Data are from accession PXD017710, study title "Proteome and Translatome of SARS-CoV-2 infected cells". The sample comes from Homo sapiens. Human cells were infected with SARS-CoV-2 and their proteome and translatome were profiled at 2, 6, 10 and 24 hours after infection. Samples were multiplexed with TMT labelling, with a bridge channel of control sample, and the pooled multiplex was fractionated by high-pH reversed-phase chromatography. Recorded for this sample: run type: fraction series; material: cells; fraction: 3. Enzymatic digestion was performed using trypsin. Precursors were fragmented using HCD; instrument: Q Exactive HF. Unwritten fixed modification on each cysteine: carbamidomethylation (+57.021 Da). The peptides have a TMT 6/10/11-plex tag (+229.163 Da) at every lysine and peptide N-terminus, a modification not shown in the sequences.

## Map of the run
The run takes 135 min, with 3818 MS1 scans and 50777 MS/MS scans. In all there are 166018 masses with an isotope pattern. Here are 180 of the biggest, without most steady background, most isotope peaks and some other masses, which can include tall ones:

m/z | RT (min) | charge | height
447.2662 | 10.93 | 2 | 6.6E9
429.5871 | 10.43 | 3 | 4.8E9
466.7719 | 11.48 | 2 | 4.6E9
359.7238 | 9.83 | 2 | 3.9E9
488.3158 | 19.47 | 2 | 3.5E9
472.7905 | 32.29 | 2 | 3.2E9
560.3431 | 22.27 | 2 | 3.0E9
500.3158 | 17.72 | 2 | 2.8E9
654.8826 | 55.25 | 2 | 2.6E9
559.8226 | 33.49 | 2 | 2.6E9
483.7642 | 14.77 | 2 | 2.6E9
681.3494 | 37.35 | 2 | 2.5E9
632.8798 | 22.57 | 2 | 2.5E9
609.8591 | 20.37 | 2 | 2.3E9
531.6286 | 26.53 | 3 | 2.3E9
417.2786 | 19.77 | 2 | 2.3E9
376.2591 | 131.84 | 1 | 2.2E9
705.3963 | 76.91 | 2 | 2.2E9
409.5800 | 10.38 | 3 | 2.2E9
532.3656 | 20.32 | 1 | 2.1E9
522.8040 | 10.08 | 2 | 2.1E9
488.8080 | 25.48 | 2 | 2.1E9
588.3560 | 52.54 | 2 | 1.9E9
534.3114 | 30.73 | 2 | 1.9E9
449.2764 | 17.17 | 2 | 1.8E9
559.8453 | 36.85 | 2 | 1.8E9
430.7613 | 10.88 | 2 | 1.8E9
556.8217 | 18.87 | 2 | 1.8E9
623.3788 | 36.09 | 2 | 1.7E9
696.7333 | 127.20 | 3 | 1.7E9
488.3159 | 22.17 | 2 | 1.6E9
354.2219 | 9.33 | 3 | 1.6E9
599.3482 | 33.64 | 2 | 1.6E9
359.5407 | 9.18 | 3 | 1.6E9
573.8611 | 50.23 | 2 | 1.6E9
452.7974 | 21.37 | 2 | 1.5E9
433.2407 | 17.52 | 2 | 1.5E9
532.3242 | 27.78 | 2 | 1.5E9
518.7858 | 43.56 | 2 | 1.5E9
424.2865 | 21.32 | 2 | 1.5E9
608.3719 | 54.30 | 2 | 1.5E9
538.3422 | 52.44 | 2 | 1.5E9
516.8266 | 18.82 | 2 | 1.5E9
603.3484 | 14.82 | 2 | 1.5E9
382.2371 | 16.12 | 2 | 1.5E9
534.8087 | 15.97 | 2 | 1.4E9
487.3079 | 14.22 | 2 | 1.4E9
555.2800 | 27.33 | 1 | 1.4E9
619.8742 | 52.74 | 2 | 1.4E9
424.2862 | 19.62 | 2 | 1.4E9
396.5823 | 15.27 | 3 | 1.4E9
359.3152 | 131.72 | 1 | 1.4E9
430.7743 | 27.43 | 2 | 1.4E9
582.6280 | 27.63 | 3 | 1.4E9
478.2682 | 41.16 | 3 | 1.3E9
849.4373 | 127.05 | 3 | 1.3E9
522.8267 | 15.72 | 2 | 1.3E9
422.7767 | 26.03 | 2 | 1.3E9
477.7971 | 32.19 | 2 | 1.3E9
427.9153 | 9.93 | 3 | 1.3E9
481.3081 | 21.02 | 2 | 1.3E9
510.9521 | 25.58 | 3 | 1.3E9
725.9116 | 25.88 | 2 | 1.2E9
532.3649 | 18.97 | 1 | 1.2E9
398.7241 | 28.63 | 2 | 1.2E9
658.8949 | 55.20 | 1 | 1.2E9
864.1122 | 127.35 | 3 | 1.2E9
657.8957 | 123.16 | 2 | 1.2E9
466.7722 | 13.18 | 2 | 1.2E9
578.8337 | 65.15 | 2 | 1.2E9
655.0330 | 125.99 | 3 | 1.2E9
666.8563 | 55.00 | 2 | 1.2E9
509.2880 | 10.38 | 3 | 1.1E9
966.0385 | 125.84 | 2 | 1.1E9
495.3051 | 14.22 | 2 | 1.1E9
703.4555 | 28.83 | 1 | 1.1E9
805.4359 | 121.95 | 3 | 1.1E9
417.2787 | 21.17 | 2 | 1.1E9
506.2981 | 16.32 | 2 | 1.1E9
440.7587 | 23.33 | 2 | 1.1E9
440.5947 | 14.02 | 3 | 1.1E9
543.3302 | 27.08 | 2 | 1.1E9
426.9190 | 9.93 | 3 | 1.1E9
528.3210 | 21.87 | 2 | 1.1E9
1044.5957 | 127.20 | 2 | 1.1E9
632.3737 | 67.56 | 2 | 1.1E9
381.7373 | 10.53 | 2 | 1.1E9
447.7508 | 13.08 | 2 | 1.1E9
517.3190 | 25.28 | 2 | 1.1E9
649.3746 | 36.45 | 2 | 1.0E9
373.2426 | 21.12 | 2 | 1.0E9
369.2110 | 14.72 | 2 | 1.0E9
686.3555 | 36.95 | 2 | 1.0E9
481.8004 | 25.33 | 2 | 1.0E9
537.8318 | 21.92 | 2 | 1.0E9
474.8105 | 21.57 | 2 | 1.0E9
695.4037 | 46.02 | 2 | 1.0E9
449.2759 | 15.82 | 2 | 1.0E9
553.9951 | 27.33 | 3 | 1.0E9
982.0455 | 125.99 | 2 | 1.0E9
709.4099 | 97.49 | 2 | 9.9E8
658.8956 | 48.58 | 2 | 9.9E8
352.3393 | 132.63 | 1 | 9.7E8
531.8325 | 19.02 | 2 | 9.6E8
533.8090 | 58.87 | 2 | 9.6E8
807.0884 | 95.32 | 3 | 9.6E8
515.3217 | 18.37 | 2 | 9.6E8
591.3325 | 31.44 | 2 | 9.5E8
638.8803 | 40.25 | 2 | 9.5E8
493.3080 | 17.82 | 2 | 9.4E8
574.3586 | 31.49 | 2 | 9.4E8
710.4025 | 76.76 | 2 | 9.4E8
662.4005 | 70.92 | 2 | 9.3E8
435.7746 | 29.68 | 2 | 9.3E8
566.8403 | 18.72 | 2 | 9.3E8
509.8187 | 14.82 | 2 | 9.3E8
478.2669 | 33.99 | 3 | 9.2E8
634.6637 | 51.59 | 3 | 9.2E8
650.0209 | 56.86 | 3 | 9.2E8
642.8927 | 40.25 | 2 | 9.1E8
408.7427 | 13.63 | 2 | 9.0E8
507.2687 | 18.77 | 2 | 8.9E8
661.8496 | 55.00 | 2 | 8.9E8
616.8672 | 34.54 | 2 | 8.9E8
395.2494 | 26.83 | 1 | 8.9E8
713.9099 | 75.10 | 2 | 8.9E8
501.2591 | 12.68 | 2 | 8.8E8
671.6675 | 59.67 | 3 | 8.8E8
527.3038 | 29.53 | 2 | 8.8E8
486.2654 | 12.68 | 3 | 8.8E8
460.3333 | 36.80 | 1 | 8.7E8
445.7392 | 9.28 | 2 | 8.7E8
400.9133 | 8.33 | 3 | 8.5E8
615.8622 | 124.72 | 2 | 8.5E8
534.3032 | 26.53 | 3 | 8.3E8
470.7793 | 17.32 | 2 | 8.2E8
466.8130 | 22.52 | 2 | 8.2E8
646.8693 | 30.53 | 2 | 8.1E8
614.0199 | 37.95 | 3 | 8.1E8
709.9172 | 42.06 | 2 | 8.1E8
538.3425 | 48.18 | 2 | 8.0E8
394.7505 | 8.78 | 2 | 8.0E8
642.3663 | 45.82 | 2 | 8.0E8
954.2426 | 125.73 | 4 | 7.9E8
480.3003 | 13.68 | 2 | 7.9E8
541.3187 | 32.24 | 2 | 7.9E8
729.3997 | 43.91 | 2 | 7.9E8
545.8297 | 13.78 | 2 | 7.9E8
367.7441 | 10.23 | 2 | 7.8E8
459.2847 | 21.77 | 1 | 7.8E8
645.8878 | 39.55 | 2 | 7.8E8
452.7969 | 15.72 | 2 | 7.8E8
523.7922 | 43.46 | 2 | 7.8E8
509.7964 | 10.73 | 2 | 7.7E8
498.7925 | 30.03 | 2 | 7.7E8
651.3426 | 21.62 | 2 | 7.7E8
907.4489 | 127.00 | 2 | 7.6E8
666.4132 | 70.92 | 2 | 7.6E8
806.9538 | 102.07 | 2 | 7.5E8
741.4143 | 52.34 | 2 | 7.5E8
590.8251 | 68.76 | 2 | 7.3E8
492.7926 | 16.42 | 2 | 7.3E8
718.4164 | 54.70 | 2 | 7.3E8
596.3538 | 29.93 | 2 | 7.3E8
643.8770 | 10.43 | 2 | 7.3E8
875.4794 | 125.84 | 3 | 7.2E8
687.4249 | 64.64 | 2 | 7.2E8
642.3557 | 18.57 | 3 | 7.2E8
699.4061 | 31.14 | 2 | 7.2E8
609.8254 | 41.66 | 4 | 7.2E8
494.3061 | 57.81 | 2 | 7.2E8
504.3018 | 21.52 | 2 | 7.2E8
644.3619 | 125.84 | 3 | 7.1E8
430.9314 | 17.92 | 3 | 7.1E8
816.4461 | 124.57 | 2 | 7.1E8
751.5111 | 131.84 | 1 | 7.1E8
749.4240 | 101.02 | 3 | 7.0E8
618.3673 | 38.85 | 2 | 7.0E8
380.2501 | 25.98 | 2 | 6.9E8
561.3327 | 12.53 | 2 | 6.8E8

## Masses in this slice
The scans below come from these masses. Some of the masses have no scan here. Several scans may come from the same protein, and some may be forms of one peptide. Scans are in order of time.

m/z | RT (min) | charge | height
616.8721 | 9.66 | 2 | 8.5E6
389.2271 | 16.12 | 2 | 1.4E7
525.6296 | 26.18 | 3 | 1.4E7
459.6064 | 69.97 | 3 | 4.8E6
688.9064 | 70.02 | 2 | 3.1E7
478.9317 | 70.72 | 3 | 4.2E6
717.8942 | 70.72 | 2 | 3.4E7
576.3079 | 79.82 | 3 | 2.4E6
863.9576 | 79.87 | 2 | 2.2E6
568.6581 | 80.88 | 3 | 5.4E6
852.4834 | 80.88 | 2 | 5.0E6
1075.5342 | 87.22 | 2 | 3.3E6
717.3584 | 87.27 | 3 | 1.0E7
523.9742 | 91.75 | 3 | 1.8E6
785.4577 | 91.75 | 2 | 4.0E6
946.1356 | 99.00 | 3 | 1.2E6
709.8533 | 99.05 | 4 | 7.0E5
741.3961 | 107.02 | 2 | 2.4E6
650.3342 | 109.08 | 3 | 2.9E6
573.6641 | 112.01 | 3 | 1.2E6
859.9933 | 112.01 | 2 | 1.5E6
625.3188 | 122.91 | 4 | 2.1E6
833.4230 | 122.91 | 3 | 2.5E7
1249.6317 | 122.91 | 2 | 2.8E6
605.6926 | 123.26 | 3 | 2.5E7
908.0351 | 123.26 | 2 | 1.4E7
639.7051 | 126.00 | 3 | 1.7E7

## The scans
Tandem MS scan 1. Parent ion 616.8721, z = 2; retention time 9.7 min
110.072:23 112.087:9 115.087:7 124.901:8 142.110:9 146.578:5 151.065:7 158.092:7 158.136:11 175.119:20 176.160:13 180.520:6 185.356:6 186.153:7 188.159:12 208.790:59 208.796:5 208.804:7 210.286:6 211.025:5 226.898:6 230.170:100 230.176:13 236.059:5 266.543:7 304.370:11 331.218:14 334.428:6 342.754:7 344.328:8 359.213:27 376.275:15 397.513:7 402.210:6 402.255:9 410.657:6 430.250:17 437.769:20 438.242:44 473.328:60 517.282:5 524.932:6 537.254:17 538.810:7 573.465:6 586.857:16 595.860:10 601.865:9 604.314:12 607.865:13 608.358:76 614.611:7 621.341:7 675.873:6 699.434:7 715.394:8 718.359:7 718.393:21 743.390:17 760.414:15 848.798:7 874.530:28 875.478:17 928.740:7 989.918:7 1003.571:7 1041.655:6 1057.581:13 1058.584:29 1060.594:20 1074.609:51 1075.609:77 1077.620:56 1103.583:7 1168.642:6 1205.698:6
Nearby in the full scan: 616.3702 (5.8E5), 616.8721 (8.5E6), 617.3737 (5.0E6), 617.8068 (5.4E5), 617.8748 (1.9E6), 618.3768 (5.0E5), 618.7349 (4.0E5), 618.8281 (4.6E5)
Identified fragments: y(1) +K = 376.275 | y(2) +P = 473.328 | y(6) = 874.530 | y(6)^2 = 437.769 | b(1) +E = 359.213 | b(2) +A = 430.250 | b(3) +S = 517.282 | b(4) +S = 604.314 | b(5) +R = 760.414 | y(4)-NH3 = 699.434 | b(5)-NH3 = 743.390 | a(1) = 331.218 | prec-H2O^2 = 607.865 | prec-NH3^2 = 608.358 | int(ASSR) = 402.210 | Imm-R-NH3 = 112.087 | tag ion = 230.170
Candidates:
1. EASSRPK: 98%
Protein: Endophilin-A2 (SH3GL1, Q99961) (or a close relative)

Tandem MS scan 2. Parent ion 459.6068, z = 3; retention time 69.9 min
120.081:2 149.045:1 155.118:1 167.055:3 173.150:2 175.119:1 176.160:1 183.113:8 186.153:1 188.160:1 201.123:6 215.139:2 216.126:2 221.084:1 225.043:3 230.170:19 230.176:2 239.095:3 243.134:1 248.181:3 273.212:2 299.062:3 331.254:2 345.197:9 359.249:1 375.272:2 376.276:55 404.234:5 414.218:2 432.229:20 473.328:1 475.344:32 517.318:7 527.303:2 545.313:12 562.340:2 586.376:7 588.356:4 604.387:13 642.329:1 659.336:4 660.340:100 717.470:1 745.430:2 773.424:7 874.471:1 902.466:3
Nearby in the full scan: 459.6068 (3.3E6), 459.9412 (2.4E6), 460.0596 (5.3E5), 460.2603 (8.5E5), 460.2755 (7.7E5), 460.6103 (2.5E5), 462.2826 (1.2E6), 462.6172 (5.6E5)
Identified fragments: y(1) +K = 376.276 | y(2) +V = 475.344 | y(3) +E = 604.387 | y(4) +I = 717.470 | b(1) +D = 345.197 | b(2) +S = 432.229 | b(3) +L = 545.313 | b(4) +D = 660.340 | b(5) +I = 773.424 | b(6) +E = 902.466 | y(1)-NH3 = 359.249 | y(3)-H2O = 586.376 | b(2)-H2O = 414.218 | b(3)-H2O = 527.303 | b(4)-H2O = 642.329 | a(2) = 404.234 | a(3) = 517.318 | a(5) = 745.430 | a(6) = 874.471 | int(SL-H2O) = 183.113 | int(SL) = 201.123 | int(IE-CO) = 215.139 | int(IE) = 243.134 | tag ion = 230.170
Candidates:
1. DSLDIEVK: 99%
Protein: Endophilin-A2 (SH3GL1, Q99961) (or a close relative)

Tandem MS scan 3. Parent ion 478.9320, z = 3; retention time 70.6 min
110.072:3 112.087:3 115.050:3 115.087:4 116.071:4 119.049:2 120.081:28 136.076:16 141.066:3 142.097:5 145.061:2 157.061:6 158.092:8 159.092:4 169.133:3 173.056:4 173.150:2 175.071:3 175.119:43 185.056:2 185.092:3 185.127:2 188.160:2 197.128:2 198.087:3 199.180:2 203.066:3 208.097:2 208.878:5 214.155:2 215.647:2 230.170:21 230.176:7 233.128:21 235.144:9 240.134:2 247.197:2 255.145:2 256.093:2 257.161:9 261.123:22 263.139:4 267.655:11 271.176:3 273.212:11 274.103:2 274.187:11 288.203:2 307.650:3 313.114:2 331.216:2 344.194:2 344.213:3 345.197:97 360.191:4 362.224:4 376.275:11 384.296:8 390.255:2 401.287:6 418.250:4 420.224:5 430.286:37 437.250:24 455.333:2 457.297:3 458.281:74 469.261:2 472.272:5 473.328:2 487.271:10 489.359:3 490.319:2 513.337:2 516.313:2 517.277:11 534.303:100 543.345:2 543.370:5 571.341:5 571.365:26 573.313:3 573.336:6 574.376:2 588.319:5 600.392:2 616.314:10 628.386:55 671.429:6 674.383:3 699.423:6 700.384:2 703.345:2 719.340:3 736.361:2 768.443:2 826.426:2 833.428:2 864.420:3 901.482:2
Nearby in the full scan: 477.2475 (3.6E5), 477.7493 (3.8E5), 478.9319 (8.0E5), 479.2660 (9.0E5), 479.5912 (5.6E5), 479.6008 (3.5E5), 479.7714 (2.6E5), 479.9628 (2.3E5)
Identified fragments: y(1) +R = 175.119 | y(2) +V = 274.187 | y(3) +Y = 437.250 | y(4) +P = 534.303 | y(4)^2 = 267.655 | y(6) +SD = 736.361 | y(8) +GA = 864.420 | b(1) +D = 345.197 | b(2) +I = 458.281 | b(3) +L = 571.365 | b(4) +G = 628.386 | b(5) +A = 699.423 | b(7) +SD = 901.482 | y(1)-NH3 = 158.092 | y(2)-NH3 = 257.161 | y(3)-NH3 = 420.224 | y(4)-NH3 = 517.277 | y(6)-NH3 = 719.340 | b(6)-H2O = 768.443 | a(2) = 430.286 | a(3) = 543.370 | a(4) = 600.392 | a(5) = 671.429 | int(SD-CO) = 175.071 | int(SD-H2O) = 185.056 | int(SD) = 203.066 | int(PY-CO) = 233.128 | int(YV-CO) = 235.144 | int(ASD-H2O) = 256.093 | int(PY) = 261.123 | int(YV) = 263.139 | int(ASD) = 274.103 | int(PYV) = 360.191 | Imm-R-NH3 = 112.087 | Imm-Y = 136.076 | tag ion = 230.170
Candidates:
1. DILGASDPYVR: 99%
Protein: Isoform 4 of E3 ubiquitin-protein ligase NEDD4 (NEDD4, P46934-4)

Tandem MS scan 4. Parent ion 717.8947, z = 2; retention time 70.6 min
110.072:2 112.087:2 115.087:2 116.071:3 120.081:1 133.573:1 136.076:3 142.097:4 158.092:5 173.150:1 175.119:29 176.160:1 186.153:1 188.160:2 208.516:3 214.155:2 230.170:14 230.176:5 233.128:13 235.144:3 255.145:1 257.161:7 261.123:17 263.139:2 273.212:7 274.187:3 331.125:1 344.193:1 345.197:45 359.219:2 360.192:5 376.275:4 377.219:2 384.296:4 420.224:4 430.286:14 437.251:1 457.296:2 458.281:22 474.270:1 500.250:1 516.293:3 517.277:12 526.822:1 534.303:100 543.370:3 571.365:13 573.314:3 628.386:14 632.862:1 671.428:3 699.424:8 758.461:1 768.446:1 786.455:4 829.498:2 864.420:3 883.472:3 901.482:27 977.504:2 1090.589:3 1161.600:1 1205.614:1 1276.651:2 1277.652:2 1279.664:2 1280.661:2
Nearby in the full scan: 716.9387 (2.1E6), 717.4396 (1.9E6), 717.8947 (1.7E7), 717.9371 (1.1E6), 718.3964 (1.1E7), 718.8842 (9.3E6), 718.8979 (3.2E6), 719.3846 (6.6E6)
The same neutral mass as scan 3, at another charge and at about the same time. The peaks in common include scan 3's b(4), b(5), b(7), y(1), y(2), y(3), y(4) and y(8).
Identified fragments: y(1) +R = 175.119 | y(2) +V = 274.187 | y(3) +Y = 437.251 | y(4) +P = 534.303 | y(8) = 864.420 | y(9) +L = 977.504 | y(10) +I = 1090.589 | b(1) +D = 345.197 | b(2) +I = 458.281 | b(3) +L = 571.365 | b(4) +G = 628.386 | b(5) +A = 699.424 | b(6) +S = 786.455 | b(7) +D = 901.482 | b(9) +PY = 1161.600 | y(1)-NH3 = 158.092 | y(2)-NH3 = 257.161 | y(3)-NH3 = 420.224 | y(4)-H2O = 516.293 | y(4)-NH3 = 517.277 | b(6)-H2O = 768.446 | b(7)-H2O = 883.472 | a(2) = 430.286 | a(3) = 543.370 | a(5) = 671.428 | a(6) = 758.461 | int(PY-CO) = 233.128 | int(YV-CO) = 235.144 | int(PY) = 261.123 | int(YV) = 263.139 | int(GASD) = 331.125 | int(PYV) = 360.192 | Imm-R-NH3 = 112.087 | Imm-Y = 136.076 | tag ion = 230.170
Candidates:
1. DILGASDPYVR: 99%
Protein: Isoform 4 of E3 ubiquitin-protein ligase NEDD4 (NEDD4, P46934-4)

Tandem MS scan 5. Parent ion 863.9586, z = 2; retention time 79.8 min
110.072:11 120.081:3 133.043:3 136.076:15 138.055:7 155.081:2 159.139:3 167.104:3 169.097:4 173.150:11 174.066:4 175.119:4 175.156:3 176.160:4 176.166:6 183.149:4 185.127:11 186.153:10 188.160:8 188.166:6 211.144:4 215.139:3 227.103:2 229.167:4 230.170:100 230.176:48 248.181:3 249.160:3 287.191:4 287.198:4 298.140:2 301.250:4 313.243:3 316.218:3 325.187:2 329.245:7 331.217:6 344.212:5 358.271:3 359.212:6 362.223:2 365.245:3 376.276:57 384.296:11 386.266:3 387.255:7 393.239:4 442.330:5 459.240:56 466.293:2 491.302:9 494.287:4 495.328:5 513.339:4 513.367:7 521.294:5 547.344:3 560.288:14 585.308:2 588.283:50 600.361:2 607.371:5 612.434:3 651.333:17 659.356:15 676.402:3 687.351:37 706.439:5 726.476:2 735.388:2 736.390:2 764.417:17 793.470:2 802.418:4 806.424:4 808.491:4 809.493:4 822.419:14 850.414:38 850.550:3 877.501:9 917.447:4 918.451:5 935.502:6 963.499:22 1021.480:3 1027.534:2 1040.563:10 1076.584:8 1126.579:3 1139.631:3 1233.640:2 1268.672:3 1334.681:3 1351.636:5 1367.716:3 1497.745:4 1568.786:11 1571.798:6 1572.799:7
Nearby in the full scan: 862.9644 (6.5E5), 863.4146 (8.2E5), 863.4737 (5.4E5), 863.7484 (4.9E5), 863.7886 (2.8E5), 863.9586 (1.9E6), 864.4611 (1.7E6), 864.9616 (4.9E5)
Identified fragments: y(1) +K = 376.276 | y(2) +D = 491.302 | y(3) +C = 651.333 | y(4) +L = 764.417 | y(5) +L = 877.501 | y(6) +Y = 1040.563 | y(7) +V = 1139.631 | y(8) +E = 1268.672 | b(1) +G = 287.191 | b(2) +G = 344.212 | b(3) +D = 459.240 | b(4) +E = 588.283 | b(5) +V = 687.351 | b(6) +Y = 850.414 | b(7) +L = 963.499 | b(8) +L = 1076.584 | b(10) +CD = 1351.636 | a(2) = 316.218 | a(4) = 560.288 | a(5) = 659.356 | a(6) = 822.419 | a(7) = 935.502 | Imm-C(cam) = 133.043 | Imm-Y = 136.076 | tag ion = 230.170
Candidates:
1. GGDEVYLLCDK: 99%
Protein: Nuclear factor NF-kappa-B p100 subunit (NFKB2, Q00653)

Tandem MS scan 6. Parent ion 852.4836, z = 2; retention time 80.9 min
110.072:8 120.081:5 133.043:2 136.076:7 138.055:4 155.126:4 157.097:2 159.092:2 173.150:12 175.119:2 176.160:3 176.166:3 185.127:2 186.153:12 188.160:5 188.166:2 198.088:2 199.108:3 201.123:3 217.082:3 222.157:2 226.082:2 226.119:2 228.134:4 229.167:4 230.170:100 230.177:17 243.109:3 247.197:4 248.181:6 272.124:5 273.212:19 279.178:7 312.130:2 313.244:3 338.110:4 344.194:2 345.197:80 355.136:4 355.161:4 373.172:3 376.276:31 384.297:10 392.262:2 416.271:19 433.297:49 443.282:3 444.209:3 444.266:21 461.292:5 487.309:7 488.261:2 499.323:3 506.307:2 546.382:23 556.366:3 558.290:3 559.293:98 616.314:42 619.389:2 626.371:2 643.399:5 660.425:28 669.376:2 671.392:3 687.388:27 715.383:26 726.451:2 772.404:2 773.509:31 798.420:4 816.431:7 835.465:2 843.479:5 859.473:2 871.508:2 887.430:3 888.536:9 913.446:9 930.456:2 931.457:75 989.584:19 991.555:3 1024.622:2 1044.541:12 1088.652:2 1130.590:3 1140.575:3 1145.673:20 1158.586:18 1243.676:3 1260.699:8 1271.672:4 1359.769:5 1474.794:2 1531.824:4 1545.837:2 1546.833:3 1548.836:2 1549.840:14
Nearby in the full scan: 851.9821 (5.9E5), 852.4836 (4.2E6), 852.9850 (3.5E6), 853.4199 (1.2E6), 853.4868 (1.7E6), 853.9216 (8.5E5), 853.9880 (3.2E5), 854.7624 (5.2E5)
Identified fragments: y(1) +K = 376.276 | y(2) +G = 433.297 | y(3) +L = 546.382 | y(4) +N = 660.425 | y(5) +I = 773.509 | y(6) +D = 888.536 | y(7) +T = 989.584 | y(8) +V = 1088.652 | y(9) +G = 1145.673 | y(10) +D = 1260.699 | y(11) +V = 1359.769 | b(1) +D = 345.197 | b(2) +V = 444.266 | b(3) +D = 559.293 | b(4) +G = 616.314 | b(5) +V = 715.383 | b(6) +T = 816.431 | b(7) +D = 931.457 | b(8) +I = 1044.541 | b(9) +N = 1158.586 | b(10) +L = 1271.672 | y(4)-NH3 = 643.399 | y(6)-NH3 = 871.508 | y(10)-NH3 = 1243.676 | b(6)-H2O = 798.420 | b(7)-H2O = 913.446 | b(9)-H2O = 1140.575 | a(2) = 416.271 | a(5) = 687.388 | a(9) = 1130.590 | prec-H2O^2 = 843.479 | int(GV) = 157.097 | int(VT) = 201.123 | int(TD) = 217.082 | int(IN) = 228.134 | int(VDG) = 272.124 | int(DGVT) = 373.172 | int(TDIN) = 444.209 | tag ion = 230.170
Candidates:
1. DVDGVTDINLGK: 99%
Protein: Monofunctional C1-tetrahydrofolate synthase, mitochondrial (MTHFD1L, Q6UB35)

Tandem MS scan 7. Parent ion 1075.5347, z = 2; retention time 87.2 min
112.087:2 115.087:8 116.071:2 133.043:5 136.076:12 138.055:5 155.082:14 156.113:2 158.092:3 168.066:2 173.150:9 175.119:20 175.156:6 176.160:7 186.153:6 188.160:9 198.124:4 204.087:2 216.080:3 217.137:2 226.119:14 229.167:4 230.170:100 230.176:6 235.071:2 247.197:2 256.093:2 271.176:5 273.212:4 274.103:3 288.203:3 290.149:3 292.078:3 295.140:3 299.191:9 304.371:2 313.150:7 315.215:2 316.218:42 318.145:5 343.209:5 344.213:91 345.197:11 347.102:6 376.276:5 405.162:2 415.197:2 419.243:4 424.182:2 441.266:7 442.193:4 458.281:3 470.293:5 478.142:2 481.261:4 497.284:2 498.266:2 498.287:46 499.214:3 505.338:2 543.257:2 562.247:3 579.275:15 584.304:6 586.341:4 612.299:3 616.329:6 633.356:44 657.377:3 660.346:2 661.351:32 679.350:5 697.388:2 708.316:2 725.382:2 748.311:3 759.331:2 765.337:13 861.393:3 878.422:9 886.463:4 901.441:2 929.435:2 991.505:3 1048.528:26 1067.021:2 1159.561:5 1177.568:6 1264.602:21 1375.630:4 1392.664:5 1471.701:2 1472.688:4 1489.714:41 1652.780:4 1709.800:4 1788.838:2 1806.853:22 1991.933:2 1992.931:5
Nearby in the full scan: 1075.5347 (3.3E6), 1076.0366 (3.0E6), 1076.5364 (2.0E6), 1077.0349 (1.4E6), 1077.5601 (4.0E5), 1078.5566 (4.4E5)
Identified fragments: y(1) +R = 175.119 | y(2) +I = 288.203 | y(3) +M = 419.243 | y(4) +C = 579.275 | y(5) +E = 708.316 | y(6) +G = 765.337 | y(7) +L = 878.422 | y(8) +L = 991.505 | y(9) +G = 1048.528 | y(10) +E = 1177.568 | y(11) +S = 1264.602 | y(12) +Q = 1392.664 | y(13) +P = 1489.714 | y(14) +Y = 1652.780 | y(15) +G = 1709.800 | y(16) +P = 1806.853 | b(1) +N = 344.213 | b(2) +P = 441.266 | b(3) +G = 498.287 | b(4) +Y = 661.351 | b(6) +PQ = 886.463 | b(9) +SEG = 1159.561 | y(1)-NH3 = 158.092 | y(2)-NH3 = 271.176 | y(4)-NH3 = 562.247 | y(6)-NH3 = 748.311 | y(7)-NH3 = 861.393 | y(12)-NH3 = 1375.630 | y(13)-H2O = 1471.701 | y(13)-NH3 = 1472.688 | y(16)-H2O = 1788.838 | b(3)-NH3 = 481.261 | a(1) = 316.218 | a(3) = 470.293 | a(4) = 633.356 | prec-NH3^2 = 1067.021 | int(PG) = 155.082 | int(PQ-CO) = 198.124 | int(PQ) = 226.119 | int(SEG-H2O) = 256.093 | int(SEG) = 274.103 | int(CM) = 292.078 | int(PQS-H2O) = 295.140 | int(PQS) = 313.150 | int(PGY) = 318.145 | int(GEC) = 347.102 | int(CMI) = 405.162 | int(PGYP) = 415.197 | int(PQSE) = 442.193 | int(GECM) = 478.142 | int(PQSEG) = 499.214 | int(PGYPQ) = 543.257 | int(PQSEGL) = 612.299 | Imm-R-NH3 = 112.087 | Imm-C(cam) = 133.043 | Imm-Y = 136.076 | tag ion = 230.170
Candidates:
1. NPGYPQSEGLLGECMIR: 99%
Protein: Endophilin-A2 (SH3GL1, Q99961)

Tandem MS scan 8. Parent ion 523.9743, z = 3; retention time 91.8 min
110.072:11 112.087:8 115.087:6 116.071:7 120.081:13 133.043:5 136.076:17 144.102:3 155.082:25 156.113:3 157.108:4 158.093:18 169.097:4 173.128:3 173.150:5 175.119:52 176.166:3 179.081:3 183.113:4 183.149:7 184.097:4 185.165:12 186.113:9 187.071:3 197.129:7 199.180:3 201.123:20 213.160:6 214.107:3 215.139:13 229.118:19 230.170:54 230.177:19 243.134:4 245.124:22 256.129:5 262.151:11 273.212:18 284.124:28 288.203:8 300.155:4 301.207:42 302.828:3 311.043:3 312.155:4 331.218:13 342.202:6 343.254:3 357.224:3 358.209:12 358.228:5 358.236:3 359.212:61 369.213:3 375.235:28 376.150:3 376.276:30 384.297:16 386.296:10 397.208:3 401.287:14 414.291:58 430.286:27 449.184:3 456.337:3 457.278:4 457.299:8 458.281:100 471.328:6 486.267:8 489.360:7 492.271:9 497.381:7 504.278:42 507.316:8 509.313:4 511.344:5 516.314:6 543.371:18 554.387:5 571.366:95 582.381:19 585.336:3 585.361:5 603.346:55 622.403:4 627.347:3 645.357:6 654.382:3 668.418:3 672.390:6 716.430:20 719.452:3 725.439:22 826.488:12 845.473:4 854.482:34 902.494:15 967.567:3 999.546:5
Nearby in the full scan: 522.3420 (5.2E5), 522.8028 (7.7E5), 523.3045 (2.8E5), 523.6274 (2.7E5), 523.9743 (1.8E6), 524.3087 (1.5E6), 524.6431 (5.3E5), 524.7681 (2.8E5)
Identified fragments: y(1) +R = 175.119 | y(2) +S = 262.151 | y(3) +I = 375.235 | y(4) +E = 504.278 | y(5) +V = 603.346 | y(6) +I = 716.430 | y(7) +E = 845.473 | y(8) +G = 902.494 | y(9) +P = 999.546 | b(1) +E = 359.212 | b(2) +V = 458.281 | b(3) +L = 571.366 | b(4) +P = 668.418 | b(5) +G = 725.439 | b(6) +E = 854.482 | b(7) +I = 967.567 | y(1)-H2O = 157.108 | y(1)-NH3 = 158.093 | y(2)-NH3 = 245.124 | y(3)-H2O = 357.224 | y(3)-NH3 = 358.209 | y(4)-H2O = 486.267 | y(5)-H2O = 585.336 | a(1) = 331.218 | a(2) = 430.286 | a(3) = 543.371 | a(6) = 826.488 | int(PG) = 155.082 | int(IS-CO) = 173.128 | int(IS-H2O) = 183.113 | int(VL-CO) = 185.165 | int(GE) = 187.071 | int(IS) = 201.123 | int(VL) = 213.160 | int(EI-CO) = 215.139 | int(VE) = 229.118 | int(EI) = 243.134 | int(PGE) = 284.124 | int(GEI) = 300.155 | int(EIV) = 342.202 | int(LPGE) = 397.208 | Imm-R-NH3 = 112.087 | tag ion = 230.170
Candidates:
1. EVLPGEIVEISR: 99%
Protein: Amidophosphoribosyltransferase (PPAT, Q06203)

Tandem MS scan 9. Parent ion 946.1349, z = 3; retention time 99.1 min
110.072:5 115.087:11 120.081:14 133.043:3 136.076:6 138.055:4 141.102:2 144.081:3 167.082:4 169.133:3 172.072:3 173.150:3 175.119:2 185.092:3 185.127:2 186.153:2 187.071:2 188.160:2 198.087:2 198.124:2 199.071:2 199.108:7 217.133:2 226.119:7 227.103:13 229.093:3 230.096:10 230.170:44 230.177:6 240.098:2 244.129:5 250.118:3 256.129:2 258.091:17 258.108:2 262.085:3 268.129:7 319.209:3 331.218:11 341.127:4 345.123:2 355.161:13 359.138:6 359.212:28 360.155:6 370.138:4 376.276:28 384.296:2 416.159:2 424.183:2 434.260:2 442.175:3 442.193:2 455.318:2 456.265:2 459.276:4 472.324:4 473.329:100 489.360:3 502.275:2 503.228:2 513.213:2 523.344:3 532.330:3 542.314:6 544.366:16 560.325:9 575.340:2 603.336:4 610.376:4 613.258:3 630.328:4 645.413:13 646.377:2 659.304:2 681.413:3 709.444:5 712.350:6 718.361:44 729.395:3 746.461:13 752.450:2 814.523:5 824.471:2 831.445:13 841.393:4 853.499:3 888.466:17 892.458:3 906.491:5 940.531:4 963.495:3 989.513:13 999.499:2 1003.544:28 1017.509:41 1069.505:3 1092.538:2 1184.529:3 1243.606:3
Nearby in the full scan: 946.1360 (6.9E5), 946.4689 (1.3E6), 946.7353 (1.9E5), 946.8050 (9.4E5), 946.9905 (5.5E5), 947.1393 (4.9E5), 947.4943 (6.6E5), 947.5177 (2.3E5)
Identified fragments: y(1) +K = 376.276 | y(2) +P = 473.329 | y(3) +A = 544.366 | y(4) +T = 645.413 | y(5) +T = 746.461 | y(6) +C = 906.491 | y(7) +P = 1003.544 | y(7)^2 = 502.275 | b(1) +E = 359.212 | b(2) +P = 456.265 | b(3) +F = 603.336 | b(4) +D = 718.361 | b(5) +L = 831.445 | b(6) +G = 888.466 | b(7) +E = 1017.509 | b(9) +PE = 1243.606 | y(2)-H2O = 455.318 | b(7)-H2O = 999.499 | a(1) = 331.218 | a(3) = 575.340 | a(7) = 989.513 | int(NG) = 172.072 | int(GE) = 187.071 | int(EP-CO) = 199.108 | int(EP) = 227.103 | int(NGG) = 229.093 | int(PC-CO) = 230.096 | int(EQ-H2O) = 240.098 | int(PC) = 258.091 | int(EQ) = 258.108 | int(CT) = 262.085 | int(PCT-H2O) = 341.127 | int(PEQ) = 355.161 | int(PCT) = 359.138 | int(PFD) = 360.155 | int(PEQS) = 442.193 | int(PEQSNG) = 613.258 | int(PFDLGE) = 659.304 | Imm-F = 120.081 | Imm-C(cam) = 133.043 | tag ion = 230.170
Candidates:
1. EPFDLGEPEQSNGGFPCTTAPK: 99%
Protein: Endophilin-A2 (SH3GL1, Q99961)

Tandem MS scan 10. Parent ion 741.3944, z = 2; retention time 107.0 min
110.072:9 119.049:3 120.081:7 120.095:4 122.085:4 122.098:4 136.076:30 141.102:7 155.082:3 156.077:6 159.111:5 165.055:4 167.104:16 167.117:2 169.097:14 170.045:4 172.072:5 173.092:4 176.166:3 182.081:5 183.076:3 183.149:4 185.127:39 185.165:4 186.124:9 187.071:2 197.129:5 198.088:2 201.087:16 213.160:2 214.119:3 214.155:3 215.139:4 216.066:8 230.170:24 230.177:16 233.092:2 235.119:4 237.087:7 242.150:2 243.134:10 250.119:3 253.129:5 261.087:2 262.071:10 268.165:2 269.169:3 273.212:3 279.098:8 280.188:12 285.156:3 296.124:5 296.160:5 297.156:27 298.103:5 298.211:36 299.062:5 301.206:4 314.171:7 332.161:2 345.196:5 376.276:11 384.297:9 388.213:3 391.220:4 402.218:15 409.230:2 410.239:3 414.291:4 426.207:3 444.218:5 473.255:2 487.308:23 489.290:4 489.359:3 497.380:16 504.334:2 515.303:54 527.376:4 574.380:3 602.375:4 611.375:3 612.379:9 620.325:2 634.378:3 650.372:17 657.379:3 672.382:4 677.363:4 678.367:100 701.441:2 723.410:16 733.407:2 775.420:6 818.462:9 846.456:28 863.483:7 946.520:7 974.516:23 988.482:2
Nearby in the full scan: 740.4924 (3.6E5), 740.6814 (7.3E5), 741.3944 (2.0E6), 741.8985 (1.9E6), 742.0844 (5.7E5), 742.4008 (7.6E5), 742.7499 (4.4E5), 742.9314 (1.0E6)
Identified fragments: y(1) +Y = 182.081 | y(2) +N = 296.124 | b(1) +D = 345.196 | b(2) +G = 402.218 | b(3) +I = 515.303 | b(4) +Y = 678.367 | b(5) +P = 775.420 | b(6) +A = 846.456 | b(7) +Q = 974.516 | y(2)-NH3 = 279.098 | a(3) = 487.308 | a(4) = 650.372 | a(6) = 818.462 | a(7) = 946.520 | int(PAQ) = 297.156 | int(YPA) = 332.161 | int(PAQL) = 410.239 | Imm-Y = 136.076 | tag ion = 230.170
Candidates:
1. DGIYPAQLVNY: 99%
Protein: Huntingtin-interacting protein 1-related protein (HIP1R, O75146)

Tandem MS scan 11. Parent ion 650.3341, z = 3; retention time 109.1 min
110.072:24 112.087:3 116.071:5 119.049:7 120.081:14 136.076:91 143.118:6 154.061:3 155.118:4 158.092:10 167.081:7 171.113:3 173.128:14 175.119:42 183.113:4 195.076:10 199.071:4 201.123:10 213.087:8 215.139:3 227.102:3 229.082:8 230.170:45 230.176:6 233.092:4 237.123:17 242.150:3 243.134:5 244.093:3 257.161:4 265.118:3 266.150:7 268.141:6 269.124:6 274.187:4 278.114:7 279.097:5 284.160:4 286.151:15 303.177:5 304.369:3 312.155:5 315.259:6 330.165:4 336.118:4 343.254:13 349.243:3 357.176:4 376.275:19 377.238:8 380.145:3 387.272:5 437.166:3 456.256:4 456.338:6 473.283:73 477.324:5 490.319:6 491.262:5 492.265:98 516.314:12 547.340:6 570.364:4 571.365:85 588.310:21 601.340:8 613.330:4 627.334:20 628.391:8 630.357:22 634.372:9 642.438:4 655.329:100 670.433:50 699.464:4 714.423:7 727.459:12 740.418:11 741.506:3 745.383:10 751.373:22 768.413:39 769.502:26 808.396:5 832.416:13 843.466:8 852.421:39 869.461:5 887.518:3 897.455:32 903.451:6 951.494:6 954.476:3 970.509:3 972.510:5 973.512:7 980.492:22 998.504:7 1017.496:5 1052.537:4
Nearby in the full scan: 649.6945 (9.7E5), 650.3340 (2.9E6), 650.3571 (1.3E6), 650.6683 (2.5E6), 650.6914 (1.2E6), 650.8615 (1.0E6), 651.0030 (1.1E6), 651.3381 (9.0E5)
Identified fragments: y(1) +R = 175.119 | y(2) +Q = 303.177 | y(4) +GI = 473.283 | y(5) +D = 588.310 | y(6) +Y = 751.373 | y(7) +T = 852.421 | y(8) +V = 951.494 | y(9) +T = 1052.537 | b(1) +F = 377.238 | b(2) +D = 492.265 | b(3) +Y = 655.329 | b(4) +I = 768.413 | b(5) +E = 897.455 | b(6) +T = 998.504 | y(1)-NH3 = 158.092 | y(2)-NH3 = 286.151 | y(4)-NH3 = 456.256 | b(6)-H2O = 980.492 | a(1) = 349.243 | a(3) = 627.334 | a(4) = 740.418 | a(5) = 869.461 | a(6) = 970.509 | int(GI-CO) = 143.118 | int(GI) = 171.113 | int(TV-CO) = 173.128 | int(TV-H2O) = 183.113 | int(TV) = 201.123 | int(IE-CO) = 215.139 | int(TY-CO) = 237.123 | int(IQ) = 242.150 | int(IE) = 243.134 | int(TY) = 265.118 | int(DY) = 279.097 | int(ETV-H2O) = 312.155 | int(ETV) = 330.165 | int(YDG) = 336.118 | int(TYD) = 380.145 | int(TYDG) = 437.166 | Imm-R-NH3 = 112.087 | Imm-F = 120.081 | Imm-Y = 136.076 | tag ion = 230.170
Candidates:
1. FDYIETVTYDGIQR: 99%
Protein: Low-density lipoprotein receptor-related protein 2 (LRP2, P98164)

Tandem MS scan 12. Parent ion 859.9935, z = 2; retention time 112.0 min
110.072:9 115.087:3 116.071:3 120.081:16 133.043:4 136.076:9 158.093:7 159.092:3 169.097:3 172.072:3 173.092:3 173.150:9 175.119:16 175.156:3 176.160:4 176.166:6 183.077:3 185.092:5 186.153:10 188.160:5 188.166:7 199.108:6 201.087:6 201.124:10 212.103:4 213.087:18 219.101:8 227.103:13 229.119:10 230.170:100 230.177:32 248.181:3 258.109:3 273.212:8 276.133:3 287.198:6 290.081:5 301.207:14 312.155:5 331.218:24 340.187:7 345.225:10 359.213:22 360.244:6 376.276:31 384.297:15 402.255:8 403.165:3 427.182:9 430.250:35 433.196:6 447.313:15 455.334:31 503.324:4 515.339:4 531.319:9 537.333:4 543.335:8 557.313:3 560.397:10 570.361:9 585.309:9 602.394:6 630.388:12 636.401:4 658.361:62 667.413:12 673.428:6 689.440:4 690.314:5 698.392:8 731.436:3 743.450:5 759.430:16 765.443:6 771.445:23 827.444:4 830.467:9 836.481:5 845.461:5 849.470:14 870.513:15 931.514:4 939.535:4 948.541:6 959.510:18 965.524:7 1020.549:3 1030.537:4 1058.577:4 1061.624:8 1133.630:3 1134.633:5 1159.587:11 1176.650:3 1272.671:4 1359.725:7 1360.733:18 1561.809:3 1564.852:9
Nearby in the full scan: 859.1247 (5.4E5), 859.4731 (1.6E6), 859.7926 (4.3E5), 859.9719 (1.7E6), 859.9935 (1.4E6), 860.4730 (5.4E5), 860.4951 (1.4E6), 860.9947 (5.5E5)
Identified fragments: y(1) +K = 376.276 | y(2) +A = 447.313 | y(3) +L = 560.397 | y(4) +E = 689.440 | y(5) +C = 849.470 | y(6) +V = 948.541 | y(7) +L = 1061.624 | y(7)^2 = 531.319 | y(8) +D = 1176.650 | b(1) +A = 301.207 | b(2) +E = 430.250 | b(3) +I = 543.335 | b(4) +D = 658.361 | b(5) +L = 771.445 | b(6) +V = 870.513 | b(7) +C = 1030.537 | b(8) +E = 1159.587 | b(9) +L = 1272.671 | y(6)-NH3 = 931.514 | a(1) = 273.212 | a(2) = 402.255 | a(3) = 515.339 | a(5) = 743.450 | int(CEL) = 403.165 | Imm-C(cam) = 133.043 | tag ion = 230.170
Candidates:
1. AEIDLVCELAK: 99%
Protein: Monofunctional C1-tetrahydrofolate synthase, mitochondrial (MTHFD1L, Q6UB35)
Another precursor seems to contribute: EPELFQTVAEGLR (2+), giving y(1) = 175.119 | y(3) = 345.225 | b(3) = 585.309 | b(4) = 698.392 | b(5) = 845.461 | y(9) = 1020.549 | y(10) = 1133.630 | y(12) = 1359.725

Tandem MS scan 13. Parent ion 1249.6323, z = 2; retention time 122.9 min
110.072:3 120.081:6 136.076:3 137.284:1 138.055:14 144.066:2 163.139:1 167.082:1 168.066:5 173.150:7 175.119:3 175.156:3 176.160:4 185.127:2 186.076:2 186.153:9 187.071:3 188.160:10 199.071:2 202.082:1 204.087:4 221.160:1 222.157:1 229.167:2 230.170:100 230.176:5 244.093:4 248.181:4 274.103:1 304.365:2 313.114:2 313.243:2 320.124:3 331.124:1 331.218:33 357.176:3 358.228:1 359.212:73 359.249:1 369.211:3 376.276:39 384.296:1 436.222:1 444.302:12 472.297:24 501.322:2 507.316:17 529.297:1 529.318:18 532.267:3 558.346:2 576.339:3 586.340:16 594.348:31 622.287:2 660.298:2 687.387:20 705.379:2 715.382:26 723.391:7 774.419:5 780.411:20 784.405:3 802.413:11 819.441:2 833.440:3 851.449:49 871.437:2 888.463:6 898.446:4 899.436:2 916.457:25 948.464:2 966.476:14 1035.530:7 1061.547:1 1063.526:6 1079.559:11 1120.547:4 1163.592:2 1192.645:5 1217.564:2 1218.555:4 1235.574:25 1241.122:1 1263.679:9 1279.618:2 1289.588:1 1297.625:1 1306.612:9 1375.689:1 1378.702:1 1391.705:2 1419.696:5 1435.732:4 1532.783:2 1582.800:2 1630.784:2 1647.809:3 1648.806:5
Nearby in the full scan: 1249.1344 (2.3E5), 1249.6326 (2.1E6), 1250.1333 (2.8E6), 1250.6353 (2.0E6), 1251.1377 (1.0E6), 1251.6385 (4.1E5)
Identified fragments: y(1) +K = 376.276 | y(2) +M = 507.316 | y(3) +S = 594.348 | y(4) +E = 723.391 | y(5) +G = 780.411 | y(6) +A = 851.449 | y(7) +D = 966.476 | y(8) +L = 1079.559 | y(9) +L = 1192.645 | y(10) +A = 1263.679 | y(11) +D = 1378.702 | y(12) +G = 1435.732 | y(13) +F = 1582.800 | b(1) +E = 359.212 | b(2) +L = 472.297 | b(3) +G = 529.318 | b(4) +G = 586.340 | b(5) +E = 715.382 | b(6) +S = 802.413 | b(7) +N = 916.457 | b(8) +F = 1063.526 | b(9) +G = 1120.547 | b(10) +D = 1235.574 | b(11) +A = 1306.612 | b(12) +L = 1419.696 | b(13) +L = 1532.783 | b(14) +D = 1647.809 | y(1)-NH3 = 359.249 | y(3)-H2O = 576.339 | y(4)-H2O = 705.379 | y(6)-H2O = 833.440 | y(7)-H2O = 948.464 | y(8)-H2O = 1061.547 | b(6)-H2O = 784.405 | b(7)-H2O = 898.446 | b(7)-NH3 = 899.436 | b(10)-H2O = 1217.564 | b(10)-NH3 = 1218.555 | b(11)-NH3 = 1289.588 | b(14)-NH3 = 1630.784 | a(1) = 331.218 | a(2) = 444.302 | a(3) = 501.322 | a(4) = 558.346 | a(5) = 687.387 | a(6) = 774.419 | a(7) = 888.463 | a(8) = 1035.530 | a(12) = 1391.705 | prec-NH3^2 = 1241.122 | int(AL) = 185.127 | int(GE) = 187.071 | int(SN) = 202.082 | int(GGE) = 244.093 | int(GES) = 274.103 | int(ESN-H2O) = 313.114 | int(FGD) = 320.124 | int(ESN) = 331.124 | int(LGGE) = 357.176 | Imm-F = 120.081 | tag ion = 230.170 | b(14) isotope = 1648.806
Candidates:
1. ELGGESNFGDALLDAGESMK: 99%
Protein: Endophilin-A2 (SH3GL1, Q99961)

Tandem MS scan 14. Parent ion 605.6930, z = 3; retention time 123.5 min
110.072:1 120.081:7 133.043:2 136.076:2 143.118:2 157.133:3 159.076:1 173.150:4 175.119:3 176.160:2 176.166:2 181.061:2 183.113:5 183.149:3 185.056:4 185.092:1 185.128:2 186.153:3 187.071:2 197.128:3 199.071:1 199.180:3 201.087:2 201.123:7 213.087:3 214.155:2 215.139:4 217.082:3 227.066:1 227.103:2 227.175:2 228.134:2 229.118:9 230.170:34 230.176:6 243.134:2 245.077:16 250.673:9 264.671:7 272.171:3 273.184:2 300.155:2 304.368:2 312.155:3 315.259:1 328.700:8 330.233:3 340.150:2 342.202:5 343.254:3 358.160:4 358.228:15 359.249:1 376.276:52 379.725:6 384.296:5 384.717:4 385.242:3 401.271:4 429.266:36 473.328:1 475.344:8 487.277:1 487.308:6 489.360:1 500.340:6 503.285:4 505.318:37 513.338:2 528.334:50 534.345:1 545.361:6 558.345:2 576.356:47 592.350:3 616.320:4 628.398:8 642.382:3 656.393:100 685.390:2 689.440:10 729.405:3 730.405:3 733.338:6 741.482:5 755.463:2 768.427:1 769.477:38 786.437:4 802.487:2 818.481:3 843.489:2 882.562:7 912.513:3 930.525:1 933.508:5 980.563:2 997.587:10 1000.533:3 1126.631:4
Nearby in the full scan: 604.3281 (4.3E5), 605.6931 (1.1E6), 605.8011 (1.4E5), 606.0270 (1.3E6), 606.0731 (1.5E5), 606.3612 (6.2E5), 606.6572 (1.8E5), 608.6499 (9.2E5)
Identified fragments: y(1) +K = 376.276 | y(2) +E = 505.318 | y(3) +A = 576.356 | y(4) +L = 689.440 | y(5) +E = 818.481 | y(6) +D = 933.508 | b(1) +Q = 358.228 | b(2) +A = 429.266 | b(3) +V = 528.334 | b(4) +Q = 656.393 | b(5) +I = 769.477 | b(6) +L = 882.562 | b(7) +D = 997.587 | b(8) +E = 1126.631 | y(1)-NH3 = 359.249 | y(2)-H2O = 487.308 | y(3)-H2O = 558.345 | y(10)-NH3^2 = 685.390 | b(7)-NH3 = 980.563 | a(1) = 330.233 | a(2) = 401.271 | a(3) = 500.340 | a(4) = 628.398 | a(5) = 741.482 | int(LA-CO) = 157.133 | int(LA) = 185.128 | int(IL-CO) = 199.180 | int(AE) = 201.087 | int(LD-CO) = 201.123 | int(EL-CO) = 215.139 | int(DE-CO) = 217.082 | int(DE-H2O) = 227.066 | int(IL) = 227.175 | int(VQ) = 228.134 | int(LD) = 229.118 | int(EL) = 243.134 | int(DE) = 245.077 | int(LDE-H2O) = 340.150 | int(ILD) = 342.202 | int(LDE) = 358.160 | tag ion = 230.170
Candidates:
1. QAVQILDELAEK: 99%
Protein: Endophilin-A2 (SH3GL1, Q99961)

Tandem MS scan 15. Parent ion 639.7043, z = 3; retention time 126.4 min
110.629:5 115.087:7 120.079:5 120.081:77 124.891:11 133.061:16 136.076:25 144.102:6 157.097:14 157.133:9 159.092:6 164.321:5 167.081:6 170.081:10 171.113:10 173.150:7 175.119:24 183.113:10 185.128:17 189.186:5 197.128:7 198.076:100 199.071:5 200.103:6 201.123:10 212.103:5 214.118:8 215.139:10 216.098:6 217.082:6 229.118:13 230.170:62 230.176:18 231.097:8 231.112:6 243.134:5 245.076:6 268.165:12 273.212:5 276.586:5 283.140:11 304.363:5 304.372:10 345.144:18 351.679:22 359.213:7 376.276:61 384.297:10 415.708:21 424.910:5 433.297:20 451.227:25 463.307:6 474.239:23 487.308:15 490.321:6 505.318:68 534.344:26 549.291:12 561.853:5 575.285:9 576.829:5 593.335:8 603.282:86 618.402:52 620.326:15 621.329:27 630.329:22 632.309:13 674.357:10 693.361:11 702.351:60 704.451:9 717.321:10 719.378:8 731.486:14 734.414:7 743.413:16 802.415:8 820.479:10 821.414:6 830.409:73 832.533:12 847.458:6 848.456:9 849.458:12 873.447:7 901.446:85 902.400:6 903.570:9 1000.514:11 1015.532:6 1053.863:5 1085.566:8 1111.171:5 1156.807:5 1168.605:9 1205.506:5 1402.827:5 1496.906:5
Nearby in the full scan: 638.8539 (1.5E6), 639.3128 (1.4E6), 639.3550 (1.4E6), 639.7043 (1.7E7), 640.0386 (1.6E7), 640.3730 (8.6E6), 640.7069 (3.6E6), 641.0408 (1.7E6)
Identified fragments: y(1) +K = 376.276 | y(2) +E = 505.318 | y(3) +I = 618.402 | y(4) +L = 731.486 | y(5) +T = 832.533 | y(6) +A = 903.570 | b(1) +E = 359.213 | b(2) +D = 474.239 | b(3) +E = 603.282 | b(4) +V = 702.351 | b(5) +Q = 830.409 | b(6) +A = 901.446 | b(8) +IA = 1085.566 | y(2)-H2O = 487.308 | b(9)-H2O = 1168.605 | a(3) = 575.285 | a(4) = 674.357 | a(5) = 802.415 | a(6) = 873.447 | tag ion = 230.170
Candidates:
1. EDEVQAIATLIEK: 99%
Protein: Coiled-coil domain-containing protein 43 (CCDC43, Q96MW1)

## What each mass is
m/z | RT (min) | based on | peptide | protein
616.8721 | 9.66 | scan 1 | EASSRPK | SH3GL1 (or a close relative)
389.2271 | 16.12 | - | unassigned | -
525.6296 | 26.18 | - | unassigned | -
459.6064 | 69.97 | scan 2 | DSLDIEVK | SH3GL1 (or a close relative)
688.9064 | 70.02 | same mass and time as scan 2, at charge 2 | DSLDIEVK | SH3GL1 (or a close relative)
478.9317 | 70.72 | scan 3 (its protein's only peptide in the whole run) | DILGASDPYVR | NEDD4 (rests on one peptide)
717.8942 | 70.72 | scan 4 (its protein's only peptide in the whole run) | DILGASDPYVR | NEDD4 (rests on one peptide)
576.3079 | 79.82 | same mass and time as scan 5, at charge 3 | GGDEVYLLCDK | NFKB2
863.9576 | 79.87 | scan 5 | GGDEVYLLCDK | NFKB2
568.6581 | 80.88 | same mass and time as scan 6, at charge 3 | DVDGVTDINLGK | MTHFD1L
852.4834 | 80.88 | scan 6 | DVDGVTDINLGK | MTHFD1L
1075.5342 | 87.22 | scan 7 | NPGYPQSEGLLGECMIR | SH3GL1
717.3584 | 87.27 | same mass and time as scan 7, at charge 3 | NPGYPQSEGLLGECMIR | SH3GL1
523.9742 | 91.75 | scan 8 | EVLPGEIVEISR | PPAT
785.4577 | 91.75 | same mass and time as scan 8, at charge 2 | EVLPGEIVEISR | PPAT
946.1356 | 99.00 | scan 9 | EPFDLGEPEQSNGGFPCTTAPK | SH3GL1
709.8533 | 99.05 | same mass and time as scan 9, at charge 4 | EPFDLGEPEQSNGGFPCTTAPK | SH3GL1
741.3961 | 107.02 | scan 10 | DGIYPAQLVNY | HIP1R
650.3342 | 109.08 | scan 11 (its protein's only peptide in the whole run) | FDYIETVTYDGIQR | LRP2 (rests on one peptide)
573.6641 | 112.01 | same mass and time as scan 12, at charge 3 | AEIDLVCELAK | MTHFD1L
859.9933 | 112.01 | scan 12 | AEIDLVCELAK | MTHFD1L
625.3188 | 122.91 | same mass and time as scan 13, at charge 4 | ELGGESNFGDALLDAGESMK | SH3GL1
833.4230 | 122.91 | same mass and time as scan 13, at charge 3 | ELGGESNFGDALLDAGESMK | SH3GL1
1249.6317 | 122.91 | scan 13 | ELGGESNFGDALLDAGESMK | SH3GL1
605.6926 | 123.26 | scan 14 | QAVQILDELAEK | SH3GL1
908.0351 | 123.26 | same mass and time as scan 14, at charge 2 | QAVQILDELAEK | SH3GL1
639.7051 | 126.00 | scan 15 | EDEVQAIATLIEK | CCDC43

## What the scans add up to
- Scans 1, 2, 7, 9, 13 and 14: 6 peptides of Endophilin-A2 (SH3GL1, Q99961). These scans cover residues 83-99, 103-122, 129-136, 228-239, 246-252 and 261-282 of its 368 residues. 2 of the peptides could also come from a close relative.
- Scans 6 and 12: 2 peptides of Monofunctional C1-tetrahydrofolate synthase, mitochondrial (MTHFD1L, Q6UB35). These scans cover residues 178-189 and 808-818 of its 978 residues.